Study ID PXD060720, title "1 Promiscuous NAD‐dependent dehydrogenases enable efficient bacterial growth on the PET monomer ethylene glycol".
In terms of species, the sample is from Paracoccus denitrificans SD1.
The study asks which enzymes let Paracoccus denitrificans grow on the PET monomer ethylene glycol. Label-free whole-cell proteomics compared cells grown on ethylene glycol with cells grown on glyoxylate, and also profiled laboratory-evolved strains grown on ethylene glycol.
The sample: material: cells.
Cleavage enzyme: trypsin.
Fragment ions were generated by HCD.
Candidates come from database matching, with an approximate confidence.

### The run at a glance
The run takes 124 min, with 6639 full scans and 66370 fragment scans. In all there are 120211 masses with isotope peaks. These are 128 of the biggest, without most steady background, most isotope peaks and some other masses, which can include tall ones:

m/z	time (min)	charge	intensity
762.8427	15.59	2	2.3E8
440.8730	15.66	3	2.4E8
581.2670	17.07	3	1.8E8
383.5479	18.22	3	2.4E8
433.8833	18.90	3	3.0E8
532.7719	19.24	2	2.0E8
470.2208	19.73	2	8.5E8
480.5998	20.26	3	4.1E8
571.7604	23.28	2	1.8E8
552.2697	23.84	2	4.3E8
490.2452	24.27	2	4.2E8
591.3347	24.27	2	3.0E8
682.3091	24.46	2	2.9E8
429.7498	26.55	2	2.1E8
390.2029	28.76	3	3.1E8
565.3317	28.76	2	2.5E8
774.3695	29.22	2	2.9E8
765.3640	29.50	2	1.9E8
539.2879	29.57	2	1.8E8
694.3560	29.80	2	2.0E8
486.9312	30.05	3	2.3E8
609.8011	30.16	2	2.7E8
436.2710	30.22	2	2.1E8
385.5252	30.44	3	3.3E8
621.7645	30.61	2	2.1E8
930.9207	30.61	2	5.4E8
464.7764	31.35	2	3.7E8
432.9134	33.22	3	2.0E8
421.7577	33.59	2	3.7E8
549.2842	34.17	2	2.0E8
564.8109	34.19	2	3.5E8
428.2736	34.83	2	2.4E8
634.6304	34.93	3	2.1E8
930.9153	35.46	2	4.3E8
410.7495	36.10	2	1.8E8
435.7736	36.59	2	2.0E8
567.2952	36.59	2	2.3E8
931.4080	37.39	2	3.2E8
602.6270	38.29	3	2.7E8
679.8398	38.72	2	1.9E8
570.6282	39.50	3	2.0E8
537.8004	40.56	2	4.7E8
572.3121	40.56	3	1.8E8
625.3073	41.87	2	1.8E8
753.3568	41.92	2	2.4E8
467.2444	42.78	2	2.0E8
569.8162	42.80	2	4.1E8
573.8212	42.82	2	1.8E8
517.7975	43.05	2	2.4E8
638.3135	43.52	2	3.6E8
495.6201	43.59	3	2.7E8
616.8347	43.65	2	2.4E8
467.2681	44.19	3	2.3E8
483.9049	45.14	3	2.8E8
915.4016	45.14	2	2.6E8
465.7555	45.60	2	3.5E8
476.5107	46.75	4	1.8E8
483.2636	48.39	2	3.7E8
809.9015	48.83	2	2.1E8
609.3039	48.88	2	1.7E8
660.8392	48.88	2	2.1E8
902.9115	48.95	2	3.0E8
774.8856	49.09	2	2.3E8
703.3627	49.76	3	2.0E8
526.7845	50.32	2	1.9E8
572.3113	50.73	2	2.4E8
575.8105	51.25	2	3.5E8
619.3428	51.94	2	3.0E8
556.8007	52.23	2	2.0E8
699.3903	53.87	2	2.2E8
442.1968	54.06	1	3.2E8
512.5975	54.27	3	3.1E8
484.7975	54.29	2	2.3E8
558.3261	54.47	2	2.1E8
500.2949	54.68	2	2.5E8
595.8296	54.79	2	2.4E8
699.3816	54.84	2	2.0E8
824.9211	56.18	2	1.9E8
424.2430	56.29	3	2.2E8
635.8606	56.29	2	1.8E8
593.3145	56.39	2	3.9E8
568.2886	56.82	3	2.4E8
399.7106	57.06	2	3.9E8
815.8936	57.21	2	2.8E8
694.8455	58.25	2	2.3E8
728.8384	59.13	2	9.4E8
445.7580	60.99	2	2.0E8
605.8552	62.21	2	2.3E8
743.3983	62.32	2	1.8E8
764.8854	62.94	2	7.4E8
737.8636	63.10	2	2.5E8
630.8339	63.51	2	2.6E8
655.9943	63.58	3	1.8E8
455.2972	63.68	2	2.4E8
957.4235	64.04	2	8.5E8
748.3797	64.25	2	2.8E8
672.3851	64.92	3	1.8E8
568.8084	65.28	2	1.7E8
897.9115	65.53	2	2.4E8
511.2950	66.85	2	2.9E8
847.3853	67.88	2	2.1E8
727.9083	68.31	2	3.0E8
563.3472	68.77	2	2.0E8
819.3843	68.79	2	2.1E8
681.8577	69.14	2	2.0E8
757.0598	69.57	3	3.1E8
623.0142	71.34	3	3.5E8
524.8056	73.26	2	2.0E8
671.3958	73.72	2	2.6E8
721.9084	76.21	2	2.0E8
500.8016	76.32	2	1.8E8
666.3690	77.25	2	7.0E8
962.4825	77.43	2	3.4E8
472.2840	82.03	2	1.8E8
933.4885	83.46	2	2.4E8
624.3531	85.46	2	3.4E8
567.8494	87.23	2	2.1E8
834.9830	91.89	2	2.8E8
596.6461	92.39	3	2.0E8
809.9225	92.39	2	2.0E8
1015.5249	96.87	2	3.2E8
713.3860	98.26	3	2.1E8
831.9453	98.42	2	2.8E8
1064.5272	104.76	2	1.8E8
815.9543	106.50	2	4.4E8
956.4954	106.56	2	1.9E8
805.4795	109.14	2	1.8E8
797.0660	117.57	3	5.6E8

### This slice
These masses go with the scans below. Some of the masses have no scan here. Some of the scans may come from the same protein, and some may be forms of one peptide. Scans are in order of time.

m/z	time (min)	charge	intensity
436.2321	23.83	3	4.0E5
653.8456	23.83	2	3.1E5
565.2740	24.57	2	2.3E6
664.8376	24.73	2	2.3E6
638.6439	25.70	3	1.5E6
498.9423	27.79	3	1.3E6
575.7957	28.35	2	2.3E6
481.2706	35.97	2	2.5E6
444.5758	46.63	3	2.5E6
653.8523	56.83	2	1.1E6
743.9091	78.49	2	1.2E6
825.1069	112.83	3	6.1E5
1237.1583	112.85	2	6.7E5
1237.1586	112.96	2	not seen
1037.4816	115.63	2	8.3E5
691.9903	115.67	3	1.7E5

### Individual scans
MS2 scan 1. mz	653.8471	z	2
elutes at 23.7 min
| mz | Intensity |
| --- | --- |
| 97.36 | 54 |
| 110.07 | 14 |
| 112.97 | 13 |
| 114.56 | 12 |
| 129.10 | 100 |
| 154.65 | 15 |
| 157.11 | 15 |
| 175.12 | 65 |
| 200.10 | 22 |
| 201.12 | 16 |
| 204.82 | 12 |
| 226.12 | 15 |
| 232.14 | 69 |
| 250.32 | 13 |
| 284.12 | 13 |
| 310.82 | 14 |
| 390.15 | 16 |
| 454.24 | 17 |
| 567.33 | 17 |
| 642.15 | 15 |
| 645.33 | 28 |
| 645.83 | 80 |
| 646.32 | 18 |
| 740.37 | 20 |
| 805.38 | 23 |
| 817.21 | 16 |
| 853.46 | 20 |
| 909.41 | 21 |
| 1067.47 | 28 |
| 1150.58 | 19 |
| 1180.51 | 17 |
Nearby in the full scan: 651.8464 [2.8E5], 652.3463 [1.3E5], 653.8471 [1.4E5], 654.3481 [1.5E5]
Plausible peptides:
1. RAPELPGAGPEGR: fairly high
Fragment ions: 232.14 [y2]; 175.12 [y1]; 645.33 [prec-17^2]; 740.37 [y8]; 853.46 [y9]; 1150.58 [y12]; 567.33 [b5]; 454.24 [b4]; 157.11 [y1-18]; 226.12 [int. PGA]; 284.12 [int. GPE]

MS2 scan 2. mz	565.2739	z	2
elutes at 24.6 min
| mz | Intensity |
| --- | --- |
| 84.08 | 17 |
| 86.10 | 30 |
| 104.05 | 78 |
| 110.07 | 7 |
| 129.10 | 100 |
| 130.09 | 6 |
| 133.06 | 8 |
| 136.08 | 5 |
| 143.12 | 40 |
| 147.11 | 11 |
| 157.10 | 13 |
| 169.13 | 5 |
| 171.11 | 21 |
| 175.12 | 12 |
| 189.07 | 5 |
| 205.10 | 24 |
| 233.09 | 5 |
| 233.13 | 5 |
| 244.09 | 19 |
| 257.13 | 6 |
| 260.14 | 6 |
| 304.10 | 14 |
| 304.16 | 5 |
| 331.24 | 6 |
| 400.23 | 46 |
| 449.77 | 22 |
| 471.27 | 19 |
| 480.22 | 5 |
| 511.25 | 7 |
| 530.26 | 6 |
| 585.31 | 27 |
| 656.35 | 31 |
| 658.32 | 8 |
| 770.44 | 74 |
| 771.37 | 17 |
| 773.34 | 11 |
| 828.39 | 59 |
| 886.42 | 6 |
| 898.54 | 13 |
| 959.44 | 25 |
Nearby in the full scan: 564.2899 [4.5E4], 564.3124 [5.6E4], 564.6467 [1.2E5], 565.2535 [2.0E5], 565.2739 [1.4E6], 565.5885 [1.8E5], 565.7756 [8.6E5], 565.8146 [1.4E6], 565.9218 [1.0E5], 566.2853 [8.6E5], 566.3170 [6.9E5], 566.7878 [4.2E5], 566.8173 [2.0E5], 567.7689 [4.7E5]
Plausible peptides:
1. GLMGDANAPAGR: high
Fragment ions: 104.05 [immonium M]; 828.39 [y9]; 400.23 [y4]; 143.12 [a2]; 656.35 [y7]; 86.10 [immonium L/I]; 585.31 [y6]; 959.44 [y10]; 171.11 [b2]; 244.09 [int. GDA]; 471.27 [y5]; 771.37 [y8]; 304.10 [int. MGD]; 175.12 [y1]; 480.22 [y10^2]; 189.07 [int. MG]

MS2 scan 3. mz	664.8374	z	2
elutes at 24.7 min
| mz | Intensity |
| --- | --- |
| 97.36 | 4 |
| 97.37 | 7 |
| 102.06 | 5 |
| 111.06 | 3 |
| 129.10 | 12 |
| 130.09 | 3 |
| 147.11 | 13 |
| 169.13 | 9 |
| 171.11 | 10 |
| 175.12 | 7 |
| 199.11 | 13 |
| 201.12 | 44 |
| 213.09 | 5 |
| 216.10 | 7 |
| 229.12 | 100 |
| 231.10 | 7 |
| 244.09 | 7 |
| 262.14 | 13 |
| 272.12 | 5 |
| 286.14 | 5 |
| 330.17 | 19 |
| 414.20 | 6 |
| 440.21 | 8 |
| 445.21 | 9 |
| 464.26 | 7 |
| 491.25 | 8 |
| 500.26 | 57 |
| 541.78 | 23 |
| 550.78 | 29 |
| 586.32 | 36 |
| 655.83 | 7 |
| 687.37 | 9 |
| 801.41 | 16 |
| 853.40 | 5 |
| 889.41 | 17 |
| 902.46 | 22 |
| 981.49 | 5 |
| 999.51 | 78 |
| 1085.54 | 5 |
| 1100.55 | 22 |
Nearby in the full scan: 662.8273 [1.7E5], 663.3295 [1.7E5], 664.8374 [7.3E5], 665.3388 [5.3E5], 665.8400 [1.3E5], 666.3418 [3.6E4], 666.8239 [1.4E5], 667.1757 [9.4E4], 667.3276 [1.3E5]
Plausible peptides:
1. VETPTNTPNLDK: high
Fragment ions: 229.12 [b2]; 999.51 [y9]; 500.26 [y9^2]; 201.12 [a2]; 586.32 [y5]; 550.78 [y10^2]; 541.78 [y10-18^2]; 1100.55 [y10]; 902.46 [y8]; 330.17 [b3]; 801.41 [y7]; 147.11 [y1]; 199.11 [int. TP]; 262.14 [y2]; 129.10 [y1-18]; 171.11 [int. TP-28]; 687.37 [y6]; 440.21 [int. PNLD]; 491.25 [y9-18^2]; 216.10 [int. TN]; 655.83 [prec-18^2]; 231.10 [int. ET]; 414.20 [int. TPTN]; 213.09 [int. ET-18]; 102.06 [immonium E]; 130.09 [y1-17]

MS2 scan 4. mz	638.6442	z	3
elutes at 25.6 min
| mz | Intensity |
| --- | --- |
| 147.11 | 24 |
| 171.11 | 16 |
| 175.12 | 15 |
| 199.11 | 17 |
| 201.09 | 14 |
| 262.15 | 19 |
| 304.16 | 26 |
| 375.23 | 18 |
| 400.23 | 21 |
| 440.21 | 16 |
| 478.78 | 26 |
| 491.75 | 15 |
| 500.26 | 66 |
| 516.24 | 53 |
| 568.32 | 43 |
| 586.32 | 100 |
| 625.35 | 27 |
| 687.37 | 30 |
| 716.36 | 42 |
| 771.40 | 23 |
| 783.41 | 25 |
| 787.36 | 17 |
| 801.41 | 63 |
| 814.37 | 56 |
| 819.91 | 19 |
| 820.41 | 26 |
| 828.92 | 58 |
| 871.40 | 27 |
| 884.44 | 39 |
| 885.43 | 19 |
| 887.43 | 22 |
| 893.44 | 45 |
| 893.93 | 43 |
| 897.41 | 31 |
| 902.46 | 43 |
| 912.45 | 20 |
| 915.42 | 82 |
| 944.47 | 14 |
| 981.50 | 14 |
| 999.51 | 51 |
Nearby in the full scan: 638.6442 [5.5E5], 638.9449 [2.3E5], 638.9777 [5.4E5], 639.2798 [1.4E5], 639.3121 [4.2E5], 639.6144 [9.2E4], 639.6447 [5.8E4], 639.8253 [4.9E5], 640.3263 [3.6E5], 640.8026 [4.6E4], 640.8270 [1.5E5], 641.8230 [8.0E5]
Against scan 3, this peptide measures about 585.25 Da heavier. The peaks in common include that scan's y1, y5, y6, y7, y8, y9 and y9^2. Moved by the same mass: that scan's b2 to 814.37 (b8 here), b3 to 915.42 (b9 here).
Plausible peptides:
1. GAEDGRVETPTNTPNLDK: high
Fragment ions: 586.32 [y5]; 915.42 [b9]; 500.26 [y9^2]; 801.41 [y7]; 828.92 [y15^2]; 814.37 [b8]; 999.51 [y9]; 893.44 [y16^2]; 902.46 [y8]; 897.41 [b9-18]; 687.37 [y6]; 820.41 [y15-17^2]; 783.41 [y7-18]; 147.11 [y1]; 771.40 [y14^2]; 885.43 [y8-17]; 819.91 [y15-18^2]; 375.23 [y3]; 199.11 [int. TP]; 440.21 [int. PNLD]; 171.11 [int. TP-28]; 491.75 [y9-17^2]; 201.09 [int. AE]; 981.50 [y9-18]

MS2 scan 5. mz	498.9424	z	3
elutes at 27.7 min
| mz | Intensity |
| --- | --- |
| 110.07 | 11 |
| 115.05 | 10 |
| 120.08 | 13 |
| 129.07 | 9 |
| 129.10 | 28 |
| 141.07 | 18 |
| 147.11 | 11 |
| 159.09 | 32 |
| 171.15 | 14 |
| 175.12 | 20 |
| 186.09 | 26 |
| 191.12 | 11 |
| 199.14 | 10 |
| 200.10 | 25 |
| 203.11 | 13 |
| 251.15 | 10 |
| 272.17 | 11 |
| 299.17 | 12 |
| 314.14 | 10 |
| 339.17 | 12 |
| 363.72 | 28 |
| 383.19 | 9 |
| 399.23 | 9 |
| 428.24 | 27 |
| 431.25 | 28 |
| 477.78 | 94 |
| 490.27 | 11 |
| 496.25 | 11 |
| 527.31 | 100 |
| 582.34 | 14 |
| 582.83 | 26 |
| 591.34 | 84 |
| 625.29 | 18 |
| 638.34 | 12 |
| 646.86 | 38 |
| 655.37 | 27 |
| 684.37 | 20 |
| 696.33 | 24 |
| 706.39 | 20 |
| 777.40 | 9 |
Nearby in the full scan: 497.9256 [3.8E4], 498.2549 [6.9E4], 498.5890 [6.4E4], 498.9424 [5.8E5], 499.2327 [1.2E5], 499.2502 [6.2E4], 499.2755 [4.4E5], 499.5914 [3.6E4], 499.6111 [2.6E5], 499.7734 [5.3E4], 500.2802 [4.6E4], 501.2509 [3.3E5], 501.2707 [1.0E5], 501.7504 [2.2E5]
Plausible peptides:
1. GGAQQVVEGQIRPR: high
Fragment ions: 527.31 [y9^2]; 477.78 [y8^2]; 591.34 [y10^2]; 646.86 [y11-17^2]; 363.72 [y6^2]; 428.24 [y7^2]; 655.37 [y11^2]; 186.09 [b3]; 582.83 [y10-17^2]; 200.10 [int. AQ]; 175.12 [y1]; 171.15 [int. VV-28]; 582.34 [y10-18^2]; 299.17 [int. GQI]; 272.17 [y2]; 199.14 [int. VV]; 314.14 [b4]; 115.05 [b2]; 129.07 [int. GA]

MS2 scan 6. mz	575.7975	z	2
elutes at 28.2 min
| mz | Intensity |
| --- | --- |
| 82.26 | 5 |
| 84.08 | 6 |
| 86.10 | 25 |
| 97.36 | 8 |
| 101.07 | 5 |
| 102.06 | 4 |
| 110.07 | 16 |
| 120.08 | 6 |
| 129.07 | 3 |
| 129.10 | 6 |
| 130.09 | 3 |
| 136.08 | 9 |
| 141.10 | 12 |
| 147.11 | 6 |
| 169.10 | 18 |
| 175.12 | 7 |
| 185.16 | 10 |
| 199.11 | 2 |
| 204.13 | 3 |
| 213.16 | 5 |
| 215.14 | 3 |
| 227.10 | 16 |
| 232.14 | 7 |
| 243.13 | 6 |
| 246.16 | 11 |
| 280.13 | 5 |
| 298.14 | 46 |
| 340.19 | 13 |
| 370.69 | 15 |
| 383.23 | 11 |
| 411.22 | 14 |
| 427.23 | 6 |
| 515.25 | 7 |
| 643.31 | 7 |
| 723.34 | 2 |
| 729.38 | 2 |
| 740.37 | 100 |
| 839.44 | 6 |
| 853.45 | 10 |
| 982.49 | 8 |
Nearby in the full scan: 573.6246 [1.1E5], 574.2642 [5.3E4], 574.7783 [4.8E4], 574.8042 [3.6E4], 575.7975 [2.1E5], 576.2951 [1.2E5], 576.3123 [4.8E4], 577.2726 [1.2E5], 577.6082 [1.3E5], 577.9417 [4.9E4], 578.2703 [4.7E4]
Against scan 1, the neutral mass is about 156.10 Da lighter. Recurring here: that scan's y1, y2, y8 and y9. Moved by the same mass: that scan's b4 to 298.14 (b3 here), b5 to 411.22 (b4 here).
Plausible peptides:
1. APELPGAGPEGR: high
Fragment ions: 740.37 [y8]; 298.14 [b3]; 86.10 [immonium L/I]; 169.10 [b2]; 227.10 [int. PE]; 370.69 [y8^2]; 411.22 [b4]; 340.19 [int. PEL]; 141.10 [a2]; 383.23 [a4]; 853.45 [y9]; 982.49 [y10]; 515.25 [y5]; 643.31 [y7]; 175.12 [y1]; 232.14 [y2]; 243.13 [int. EL]; 427.23 [y9^2]; 280.13 [b3-18]; 101.07 [int. GA-28]; 102.06 [immonium E]; 129.07 [int. GA]; 215.14 [int. EL-28]; 723.34 [y8-17]; 199.11 [int. PE-28]

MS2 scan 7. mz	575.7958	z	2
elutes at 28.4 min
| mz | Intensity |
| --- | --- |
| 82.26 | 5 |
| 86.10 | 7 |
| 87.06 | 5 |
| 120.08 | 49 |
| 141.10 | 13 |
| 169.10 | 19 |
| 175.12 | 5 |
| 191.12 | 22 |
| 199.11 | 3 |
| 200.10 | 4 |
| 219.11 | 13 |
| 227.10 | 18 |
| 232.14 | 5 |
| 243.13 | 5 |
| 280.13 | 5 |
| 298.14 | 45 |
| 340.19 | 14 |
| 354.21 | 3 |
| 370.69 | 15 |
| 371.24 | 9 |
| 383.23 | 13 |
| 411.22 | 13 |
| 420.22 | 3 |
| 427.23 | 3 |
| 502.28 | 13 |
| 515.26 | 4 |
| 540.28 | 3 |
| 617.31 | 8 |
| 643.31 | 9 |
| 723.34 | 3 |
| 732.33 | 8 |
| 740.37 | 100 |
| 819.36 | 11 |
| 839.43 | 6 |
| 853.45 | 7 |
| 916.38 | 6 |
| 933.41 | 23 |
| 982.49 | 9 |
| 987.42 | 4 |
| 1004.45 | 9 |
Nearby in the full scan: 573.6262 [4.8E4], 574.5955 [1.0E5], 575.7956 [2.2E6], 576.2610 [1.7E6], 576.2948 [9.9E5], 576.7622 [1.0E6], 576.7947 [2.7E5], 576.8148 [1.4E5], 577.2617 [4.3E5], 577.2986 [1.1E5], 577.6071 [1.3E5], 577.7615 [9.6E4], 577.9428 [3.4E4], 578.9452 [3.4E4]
The same precursor as scan 6 and at about the same time. Recurring here: scan 6's y2, y5, y7, y8, y8^2, y9, y9^2 and y10.
Plausible peptides:
1. APELPGAGPEGR: high
Fragment ions: 740.37 [y8]; 298.14 [b3]; 169.10 [b2]; 227.10 [int. PE]; 370.69 [y8^2]; 340.19 [int. PEL]; 141.10 [a2]; 383.23 [a4]; 411.22 [b4]; 982.49 [y10]; 643.31 [y7]; 86.10 [immonium L/I]; 853.45 [y9]; 175.12 [y1]; 232.14 [y2]; 243.13 [int. EL]; 280.13 [b3-18]; 515.26 [y5]; 540.28 [y11^2]; 199.11 [int. PE-28]; 427.23 [y9^2]; 723.34 [y8-17]
Another precursor seems to contribute: FANSDDMPVR [z=2] - 219.11 [b2]; 371.24 [y3]; 502.28 [y4]; 617.31 [y5]; 732.33 [y6]; 819.36 [y7]; 933.41 [y8]; 1004.45 [y9]

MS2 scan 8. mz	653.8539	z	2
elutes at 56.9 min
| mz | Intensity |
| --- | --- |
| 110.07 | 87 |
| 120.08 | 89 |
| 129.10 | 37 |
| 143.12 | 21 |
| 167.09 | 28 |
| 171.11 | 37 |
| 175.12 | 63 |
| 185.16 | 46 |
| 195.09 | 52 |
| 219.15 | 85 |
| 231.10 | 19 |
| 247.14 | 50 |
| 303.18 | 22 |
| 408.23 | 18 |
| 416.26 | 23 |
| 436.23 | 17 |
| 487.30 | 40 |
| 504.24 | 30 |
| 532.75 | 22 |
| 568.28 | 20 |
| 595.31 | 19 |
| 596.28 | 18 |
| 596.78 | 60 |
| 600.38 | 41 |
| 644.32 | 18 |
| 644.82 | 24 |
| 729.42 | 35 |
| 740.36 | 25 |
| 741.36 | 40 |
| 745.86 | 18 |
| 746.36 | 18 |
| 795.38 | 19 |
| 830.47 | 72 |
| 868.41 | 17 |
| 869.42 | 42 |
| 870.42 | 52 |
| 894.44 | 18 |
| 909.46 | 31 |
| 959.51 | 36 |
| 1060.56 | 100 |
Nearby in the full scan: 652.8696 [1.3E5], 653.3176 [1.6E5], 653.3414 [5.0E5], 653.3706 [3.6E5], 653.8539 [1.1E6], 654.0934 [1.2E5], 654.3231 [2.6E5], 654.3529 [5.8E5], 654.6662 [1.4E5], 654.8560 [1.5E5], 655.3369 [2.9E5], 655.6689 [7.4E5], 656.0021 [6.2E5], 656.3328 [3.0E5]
Plausible peptides:
1. VFTETELALAGR: high
Fragment ions: 1060.56 [y10]; 120.08 [immonium F]; 219.15 [a2]; 830.47 [y8]; 175.12 [y1]; 247.14 [b2]; 600.38 [y6]; 487.30 [y5]; 959.51 [y9]; 729.42 [y7]; 416.26 [y4]; 303.18 [y3]; 231.10 [int. TE]; 595.31 [y11-18^2]

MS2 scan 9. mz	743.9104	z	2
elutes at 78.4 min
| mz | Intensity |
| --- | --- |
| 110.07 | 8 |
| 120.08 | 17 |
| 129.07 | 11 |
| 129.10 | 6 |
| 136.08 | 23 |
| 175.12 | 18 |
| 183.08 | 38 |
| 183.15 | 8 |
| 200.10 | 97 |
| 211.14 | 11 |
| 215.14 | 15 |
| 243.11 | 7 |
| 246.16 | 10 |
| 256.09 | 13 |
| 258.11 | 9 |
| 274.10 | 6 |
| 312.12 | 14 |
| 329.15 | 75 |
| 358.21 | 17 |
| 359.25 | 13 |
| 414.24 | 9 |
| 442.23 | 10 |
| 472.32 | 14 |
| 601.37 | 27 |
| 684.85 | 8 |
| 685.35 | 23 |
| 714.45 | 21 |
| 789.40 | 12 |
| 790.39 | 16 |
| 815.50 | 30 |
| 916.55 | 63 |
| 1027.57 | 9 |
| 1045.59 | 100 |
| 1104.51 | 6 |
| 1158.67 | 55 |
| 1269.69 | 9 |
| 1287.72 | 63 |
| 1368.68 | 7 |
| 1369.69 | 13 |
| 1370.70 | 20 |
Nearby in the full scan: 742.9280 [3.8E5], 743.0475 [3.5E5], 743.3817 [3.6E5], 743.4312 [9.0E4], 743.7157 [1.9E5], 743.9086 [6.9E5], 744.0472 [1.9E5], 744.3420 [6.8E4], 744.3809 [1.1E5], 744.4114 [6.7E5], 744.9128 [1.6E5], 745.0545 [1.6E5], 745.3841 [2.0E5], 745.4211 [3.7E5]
Plausible peptides:
1. AQEIETTIEILAR: high
Fragment ions: 1045.59 [y9]; 200.10 [b2]; 329.15 [b3]; 1287.72 [y11]; 916.55 [y8]; 1158.67 [y10]; 183.08 [b2-17]; 815.50 [y7]; 601.37 [y5]; 714.45 [y6]; 175.12 [y1]; 215.14 [int. TI]; 472.32 [y4]; 312.12 [b3-17]; 246.16 [y2]; 442.23 [b4]; 1027.57 [y9-18]; 258.11 [int. QE]; 414.24 [a4]

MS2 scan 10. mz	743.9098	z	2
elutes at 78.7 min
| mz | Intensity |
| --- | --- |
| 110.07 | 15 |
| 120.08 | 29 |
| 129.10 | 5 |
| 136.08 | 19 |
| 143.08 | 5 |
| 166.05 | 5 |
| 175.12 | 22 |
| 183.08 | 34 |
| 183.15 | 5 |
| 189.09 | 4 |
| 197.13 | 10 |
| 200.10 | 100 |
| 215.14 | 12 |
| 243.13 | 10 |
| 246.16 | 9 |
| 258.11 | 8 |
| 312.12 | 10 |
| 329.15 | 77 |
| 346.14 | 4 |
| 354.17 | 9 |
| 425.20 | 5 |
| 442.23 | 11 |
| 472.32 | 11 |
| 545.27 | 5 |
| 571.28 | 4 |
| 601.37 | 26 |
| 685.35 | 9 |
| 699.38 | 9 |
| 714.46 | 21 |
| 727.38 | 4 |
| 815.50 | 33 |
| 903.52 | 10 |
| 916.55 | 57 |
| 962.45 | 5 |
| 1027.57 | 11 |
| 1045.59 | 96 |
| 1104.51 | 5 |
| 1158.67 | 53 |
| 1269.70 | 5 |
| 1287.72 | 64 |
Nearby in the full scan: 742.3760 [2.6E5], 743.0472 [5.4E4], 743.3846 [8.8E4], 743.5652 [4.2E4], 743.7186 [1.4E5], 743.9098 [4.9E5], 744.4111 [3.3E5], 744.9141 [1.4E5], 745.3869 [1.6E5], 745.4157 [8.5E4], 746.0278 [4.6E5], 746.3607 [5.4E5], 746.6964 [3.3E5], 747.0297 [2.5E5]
Same precursor as scan 9 and at about the same time. Shared peaks include that scan's y4, y5, y6, y7, y8, y9, y10 and y11.
Plausible peptides:
1. AQEIETTIEILAR: high
Fragment ions: 200.10 [b2]; 1045.59 [y9]; 329.15 [b3]; 1287.72 [y11]; 916.55 [y8]; 1158.67 [y10]; 183.08 [b2-17]; 815.50 [y7]; 601.37 [y5]; 175.12 [y1]; 714.46 [y6]; 215.14 [int. TI]; 472.32 [y4]; 442.23 [b4]; 1027.57 [y9-18]; 197.13 [int. TI-18]; 312.12 [b3-17]; 243.13 [int. EI]; 246.16 [y2]; 699.38 [y12-18^2]; 258.11 [int. QE]; 1269.70 [y11-18]; 425.20 [b4-17]

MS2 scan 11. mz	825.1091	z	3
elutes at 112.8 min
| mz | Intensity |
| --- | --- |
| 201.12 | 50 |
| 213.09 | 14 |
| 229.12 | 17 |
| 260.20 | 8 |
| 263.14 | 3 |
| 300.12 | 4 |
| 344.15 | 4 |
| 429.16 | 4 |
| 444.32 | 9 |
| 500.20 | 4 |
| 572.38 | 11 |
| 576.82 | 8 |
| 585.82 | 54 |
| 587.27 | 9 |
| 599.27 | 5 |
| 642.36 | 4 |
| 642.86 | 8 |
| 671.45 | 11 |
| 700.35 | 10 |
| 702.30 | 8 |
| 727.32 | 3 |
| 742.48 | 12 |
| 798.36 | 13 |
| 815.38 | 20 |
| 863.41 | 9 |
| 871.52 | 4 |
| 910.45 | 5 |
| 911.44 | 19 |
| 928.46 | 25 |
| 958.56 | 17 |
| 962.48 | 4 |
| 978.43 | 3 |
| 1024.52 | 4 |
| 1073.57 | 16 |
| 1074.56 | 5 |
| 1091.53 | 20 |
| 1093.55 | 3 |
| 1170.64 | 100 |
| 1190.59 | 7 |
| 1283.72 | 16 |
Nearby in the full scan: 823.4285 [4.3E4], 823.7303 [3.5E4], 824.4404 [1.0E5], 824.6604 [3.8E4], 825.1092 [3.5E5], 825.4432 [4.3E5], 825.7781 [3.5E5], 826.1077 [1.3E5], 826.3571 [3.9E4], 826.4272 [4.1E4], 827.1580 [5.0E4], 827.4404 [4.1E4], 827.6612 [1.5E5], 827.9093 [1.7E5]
Plausible peptides:
1. DIDTEQLLYVLPDSEAVQAILK: high
Fragment ions: 1170.64 [y11]; 585.82 [y11^2]; 201.12 [a2]; 928.46 [b8]; 815.38 [b7]; 1091.53 [b9]; 911.44 [b8-17]; 229.12 [b2]; 958.56 [y9]; 1283.72 [y12]; 213.09 [int. PD]; 742.48 [y7]; 572.38 [y5]; 671.45 [y6]; 444.32 [y4]; 702.30 [b6]; 260.20 [y2]; 576.82 [y11-18^2]; 1190.59 [b10]; 599.27 [int. PDSEAV]; 910.45 [b8-18]; 300.12 [int. PDS]; 429.16 [int. PDSE]; 871.52 [y8]; 344.15 [b3]; 500.20 [int. PDSEA]; 642.36 [y12^2]; 263.14 [int. YV]

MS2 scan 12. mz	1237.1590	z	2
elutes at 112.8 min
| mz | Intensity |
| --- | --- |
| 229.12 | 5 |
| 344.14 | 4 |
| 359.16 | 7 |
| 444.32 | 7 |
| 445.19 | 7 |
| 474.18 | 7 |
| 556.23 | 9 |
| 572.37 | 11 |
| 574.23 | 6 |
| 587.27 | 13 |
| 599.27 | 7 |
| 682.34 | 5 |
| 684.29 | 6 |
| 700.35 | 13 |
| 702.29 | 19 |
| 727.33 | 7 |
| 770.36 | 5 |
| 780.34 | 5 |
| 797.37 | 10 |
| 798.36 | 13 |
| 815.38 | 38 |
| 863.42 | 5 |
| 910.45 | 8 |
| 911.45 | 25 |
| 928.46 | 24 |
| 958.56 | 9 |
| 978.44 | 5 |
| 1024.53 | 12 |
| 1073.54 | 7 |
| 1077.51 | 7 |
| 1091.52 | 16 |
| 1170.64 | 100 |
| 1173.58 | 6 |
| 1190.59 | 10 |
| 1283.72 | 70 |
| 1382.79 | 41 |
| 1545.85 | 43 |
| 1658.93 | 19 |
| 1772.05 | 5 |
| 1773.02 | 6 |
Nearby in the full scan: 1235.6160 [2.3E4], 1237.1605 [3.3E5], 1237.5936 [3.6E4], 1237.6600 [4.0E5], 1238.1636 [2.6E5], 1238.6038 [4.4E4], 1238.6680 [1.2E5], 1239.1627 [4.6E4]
The same neutral mass as scan 11, at another charge and at about the same time. Shared peaks include that scan's b8, b9, b10, y4, y5, y9, y11 and y12.
Plausible peptides:
1. DIDTEQLLYVLPDSEAVQAILK: high
Fragment ions: 1170.64 [y11]; 1283.72 [y12]; 1545.85 [y14]; 1382.79 [y13]; 815.38 [b7]; 911.45 [b8-17]; 928.46 [b8]; 702.29 [b6]; 1658.93 [y15]; 1091.52 [b9]; 798.36 [b7-17]; 572.37 [y5]; 797.37 [b7-18]; 1190.59 [b10]; 556.23 [b5-18]; 958.56 [y9]; 910.45 [b8-18]; 444.32 [y4]; 445.19 [b4]; 474.18 [int. DTEQ]; 599.27 [int. PDSEAV]; 359.16 [int. TEQ]; 574.23 [b5]; 684.29 [b6-18]; 1173.58 [b10-17]; 229.12 [b2]; 344.14 [b3]

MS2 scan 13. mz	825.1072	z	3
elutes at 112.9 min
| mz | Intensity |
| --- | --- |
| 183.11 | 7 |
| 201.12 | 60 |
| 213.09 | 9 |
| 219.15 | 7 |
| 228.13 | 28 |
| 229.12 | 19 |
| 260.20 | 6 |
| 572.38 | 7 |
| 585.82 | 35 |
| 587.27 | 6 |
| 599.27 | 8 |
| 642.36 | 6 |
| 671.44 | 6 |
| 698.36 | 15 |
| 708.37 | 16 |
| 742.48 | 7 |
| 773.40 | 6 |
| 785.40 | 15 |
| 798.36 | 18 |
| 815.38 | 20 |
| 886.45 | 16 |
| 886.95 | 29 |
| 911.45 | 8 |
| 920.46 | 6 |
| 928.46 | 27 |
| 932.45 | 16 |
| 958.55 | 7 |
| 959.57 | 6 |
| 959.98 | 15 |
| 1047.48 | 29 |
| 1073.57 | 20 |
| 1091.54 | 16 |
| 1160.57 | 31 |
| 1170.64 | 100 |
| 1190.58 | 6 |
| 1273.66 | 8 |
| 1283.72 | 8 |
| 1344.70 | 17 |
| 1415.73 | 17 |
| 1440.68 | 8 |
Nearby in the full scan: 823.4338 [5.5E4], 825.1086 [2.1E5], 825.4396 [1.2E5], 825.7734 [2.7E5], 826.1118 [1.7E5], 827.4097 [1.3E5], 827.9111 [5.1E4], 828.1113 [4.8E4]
The same neutral mass as scan 12, at another charge and at about the same time. Shared peaks include scan 12's b7, b8, b9, b10, y5, y9, y11 and y12.
Plausible peptides:
1. DIDTEQLLYVLPDSEAVQAILK: high
Fragment ions: 1170.64 [y11]; 201.12 [a2]; 585.82 [y11^2]; 228.13 [int. VQ]; 928.46 [b8]; 815.38 [b7]; 1073.57 [y10]; 229.12 [b2]; 798.36 [b7-17]; 1091.54 [b9]; 213.09 [int. PD]; 599.27 [int. PDSEAV]; 911.45 [b8-17]; 1283.72 [y12]; 742.48 [y7]; 572.38 [y5]; 958.55 [y9]; 1190.58 [b10]; 671.44 [y6]; 642.36 [y12^2]; 260.20 [y2]

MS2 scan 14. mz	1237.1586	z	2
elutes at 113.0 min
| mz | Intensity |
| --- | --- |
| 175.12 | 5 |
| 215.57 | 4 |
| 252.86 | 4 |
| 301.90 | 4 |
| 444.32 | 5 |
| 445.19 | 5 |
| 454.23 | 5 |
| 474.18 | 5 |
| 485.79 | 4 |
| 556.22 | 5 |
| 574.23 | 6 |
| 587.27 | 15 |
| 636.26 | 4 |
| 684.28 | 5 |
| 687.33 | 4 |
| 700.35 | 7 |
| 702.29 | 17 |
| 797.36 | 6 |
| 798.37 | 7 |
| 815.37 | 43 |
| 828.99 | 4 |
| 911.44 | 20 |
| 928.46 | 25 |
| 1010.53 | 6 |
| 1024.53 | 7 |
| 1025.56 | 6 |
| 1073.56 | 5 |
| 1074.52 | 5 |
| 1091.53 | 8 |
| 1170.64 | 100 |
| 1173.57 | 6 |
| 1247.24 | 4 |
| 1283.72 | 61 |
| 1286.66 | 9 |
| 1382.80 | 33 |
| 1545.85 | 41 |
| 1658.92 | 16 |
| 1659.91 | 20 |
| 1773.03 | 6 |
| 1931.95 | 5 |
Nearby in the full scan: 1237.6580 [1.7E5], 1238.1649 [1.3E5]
Same precursor as scan 12 and at about the same time. Recurring here: that scan's b7, b8, b9, y4, y11, y12, y14 and y15.
Plausible peptides:
1. DIDTEQLLYVLPDSEAVQAILK: fairly high
Fragment ions: 1170.64 [y11]; 1283.72 [y12]; 815.37 [b7]; 1545.85 [y14]; 928.46 [b8]; 702.29 [b6]; 1658.92 [y15]; 1286.66 [b11-17]; 1091.53 [b9]; 574.23 [b5]; 1173.57 [b10-17]; 797.36 [b7-18]; 556.22 [b5-18]; 474.18 [int. DTEQ]; 684.28 [b6-18]; 444.32 [y4]; 445.19 [b4]

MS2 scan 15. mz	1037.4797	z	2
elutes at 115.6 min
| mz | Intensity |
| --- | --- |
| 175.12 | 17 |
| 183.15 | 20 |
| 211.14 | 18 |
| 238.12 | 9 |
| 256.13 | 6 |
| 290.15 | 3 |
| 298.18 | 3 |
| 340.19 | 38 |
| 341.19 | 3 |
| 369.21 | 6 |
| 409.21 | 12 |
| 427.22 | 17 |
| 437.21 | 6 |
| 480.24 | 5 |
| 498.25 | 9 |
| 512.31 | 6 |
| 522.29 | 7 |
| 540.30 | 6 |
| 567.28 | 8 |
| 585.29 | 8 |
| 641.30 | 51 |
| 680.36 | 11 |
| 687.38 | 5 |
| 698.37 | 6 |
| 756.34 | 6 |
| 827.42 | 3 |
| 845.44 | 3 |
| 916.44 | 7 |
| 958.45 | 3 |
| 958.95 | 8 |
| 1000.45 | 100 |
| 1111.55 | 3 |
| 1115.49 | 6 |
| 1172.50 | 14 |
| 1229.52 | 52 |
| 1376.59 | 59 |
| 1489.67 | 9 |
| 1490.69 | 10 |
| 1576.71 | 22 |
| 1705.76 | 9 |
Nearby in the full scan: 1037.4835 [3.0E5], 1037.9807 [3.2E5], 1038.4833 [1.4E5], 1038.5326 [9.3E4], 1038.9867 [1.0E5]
Plausible peptides:
1. ASPLESLFGGDPFDGFFDR: high
Fragment ions: 1000.45 [y8]; 1376.59 [y12]; 1229.52 [y11]; 641.30 [y5]; 340.19 [int. PLE]; 1576.71 [y14]; 183.15 [int. PL-28]; 211.14 [int. PL]; 427.22 [int. SPLE]; 175.12 [y1]; 1172.50 [y10]; 680.36 [b7-18]; 1490.69 [b15]; 238.12 [b3-18]; 1489.67 [y13]; 498.25 [b5]; 1705.76 [y15]; 585.29 [b6]; 567.28 [b6-18]; 437.21 [y3]; 369.21 [b4]; 698.37 [b7]; 540.30 [int. PLESL]; 1115.49 [y9]; 256.13 [b3]; 756.34 [y6]; 480.24 [b5-18]; 827.42 [b8-18]; 845.44 [b8]; 958.45 [y17^2]; 290.15 [y2]; 298.18 [int. SPL]

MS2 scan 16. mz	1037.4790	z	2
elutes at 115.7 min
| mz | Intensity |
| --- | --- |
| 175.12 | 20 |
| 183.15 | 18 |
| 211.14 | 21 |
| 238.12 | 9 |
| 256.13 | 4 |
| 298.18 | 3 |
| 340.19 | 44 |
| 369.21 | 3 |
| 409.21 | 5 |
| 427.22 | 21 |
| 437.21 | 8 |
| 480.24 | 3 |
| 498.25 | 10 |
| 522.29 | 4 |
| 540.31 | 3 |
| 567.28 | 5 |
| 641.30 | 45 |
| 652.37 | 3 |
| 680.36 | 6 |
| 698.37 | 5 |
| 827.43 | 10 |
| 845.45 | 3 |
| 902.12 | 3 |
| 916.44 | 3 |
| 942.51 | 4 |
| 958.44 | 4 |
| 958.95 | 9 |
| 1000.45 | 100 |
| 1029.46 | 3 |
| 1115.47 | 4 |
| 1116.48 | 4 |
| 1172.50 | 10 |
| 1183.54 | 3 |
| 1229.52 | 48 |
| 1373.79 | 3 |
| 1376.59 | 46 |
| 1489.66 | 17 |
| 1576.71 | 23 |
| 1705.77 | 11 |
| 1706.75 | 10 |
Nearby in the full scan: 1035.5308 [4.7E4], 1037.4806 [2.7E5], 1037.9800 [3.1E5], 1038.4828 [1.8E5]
The same precursor as scan 15 and at about the same time. The peaks in common include scan 15's y9, y10, y11, y12, y13, y14, y15 and y17^2.
Plausible peptides:
1. ASPLESLFGGDPFDGFFDR: high
Fragment ions: 1000.45 [y8]; 1229.52 [y11]; 1376.59 [y12]; 641.30 [y5]; 340.19 [int. PLE]; 1576.71 [y14]; 211.14 [int. PL]; 427.22 [int. SPLE]; 175.12 [y1]; 183.15 [int. PL-28]; 1489.66 [y13]; 1705.77 [y15]; 1172.50 [y10]; 498.25 [b5]; 827.43 [b8-18]; 238.12 [b3-18]; 437.21 [y3]; 680.36 [b7-18]; 567.28 [b6-18]; 698.37 [b7]; 1116.48 [y9 iso1]; 1115.47 [y9]; 958.44 [y17^2]; 256.13 [b3]; 845.45 [b8]; 369.21 [b4]; 540.31 [int. PLESL]; 480.24 [b5-18]; 298.18 [int. SPL]

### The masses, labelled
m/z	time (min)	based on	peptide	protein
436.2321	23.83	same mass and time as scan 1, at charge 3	RAPELPGAGPEGR	ATPase AAA-2 domain protein (A1B984)
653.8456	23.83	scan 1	RAPELPGAGPEGR	ATPase AAA-2 domain protein (A1B984)
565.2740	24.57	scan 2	GLMGDANAPAGR	ATPase AAA-2 domain protein (A1B984)
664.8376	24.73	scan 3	VETPTNTPNLDK	ATPase AAA-2 domain protein (A1B984)
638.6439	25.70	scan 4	GAEDGRVETPTNTPNLDK	ATPase AAA-2 domain protein (A1B984)
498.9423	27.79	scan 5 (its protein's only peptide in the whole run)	GGAQQVVEGQIRPR	DUF1330 domain-containing protein (A1B8D1) (rests on one peptide)
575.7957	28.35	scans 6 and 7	APELPGAGPEGR	ATPase AAA-2 domain protein (A1B984)
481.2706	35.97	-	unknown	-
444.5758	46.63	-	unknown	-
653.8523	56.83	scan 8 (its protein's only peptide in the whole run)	VFTETELALAGR	acpS (rests on one peptide)
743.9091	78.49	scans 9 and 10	AQEIETTIEILAR	ATPase AAA-2 domain protein (A1B984)
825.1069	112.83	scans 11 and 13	DIDTEQLLYVLPDSEAVQAILK	ATPase AAA-2 domain protein (A1B984)
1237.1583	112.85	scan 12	DIDTEQLLYVLPDSEAVQAILK	ATPase AAA-2 domain protein (A1B984)
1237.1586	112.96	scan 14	DIDTEQLLYVLPDSEAVQAILK	ATPase AAA-2 domain protein (A1B984)
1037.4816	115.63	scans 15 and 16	ASPLESLFGGDPFDGFFDR	ATPase AAA-2 domain protein (A1B984)
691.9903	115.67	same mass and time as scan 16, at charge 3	ASPLESLFGGDPFDGFFDR	ATPase AAA-2 domain protein (A1B984)

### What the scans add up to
- Scans 1, 2, 3, 4, 6, 7, 9, 10, 11, 12, 13, 14, 15 and 16: 8 peptides of ATPase AAA-2 domain protein (Pden_4012, A1B984). These scans cover residues 46-64, 67-78, 116-137, 153-165, 237-254 and 275-287 of its 953 residues.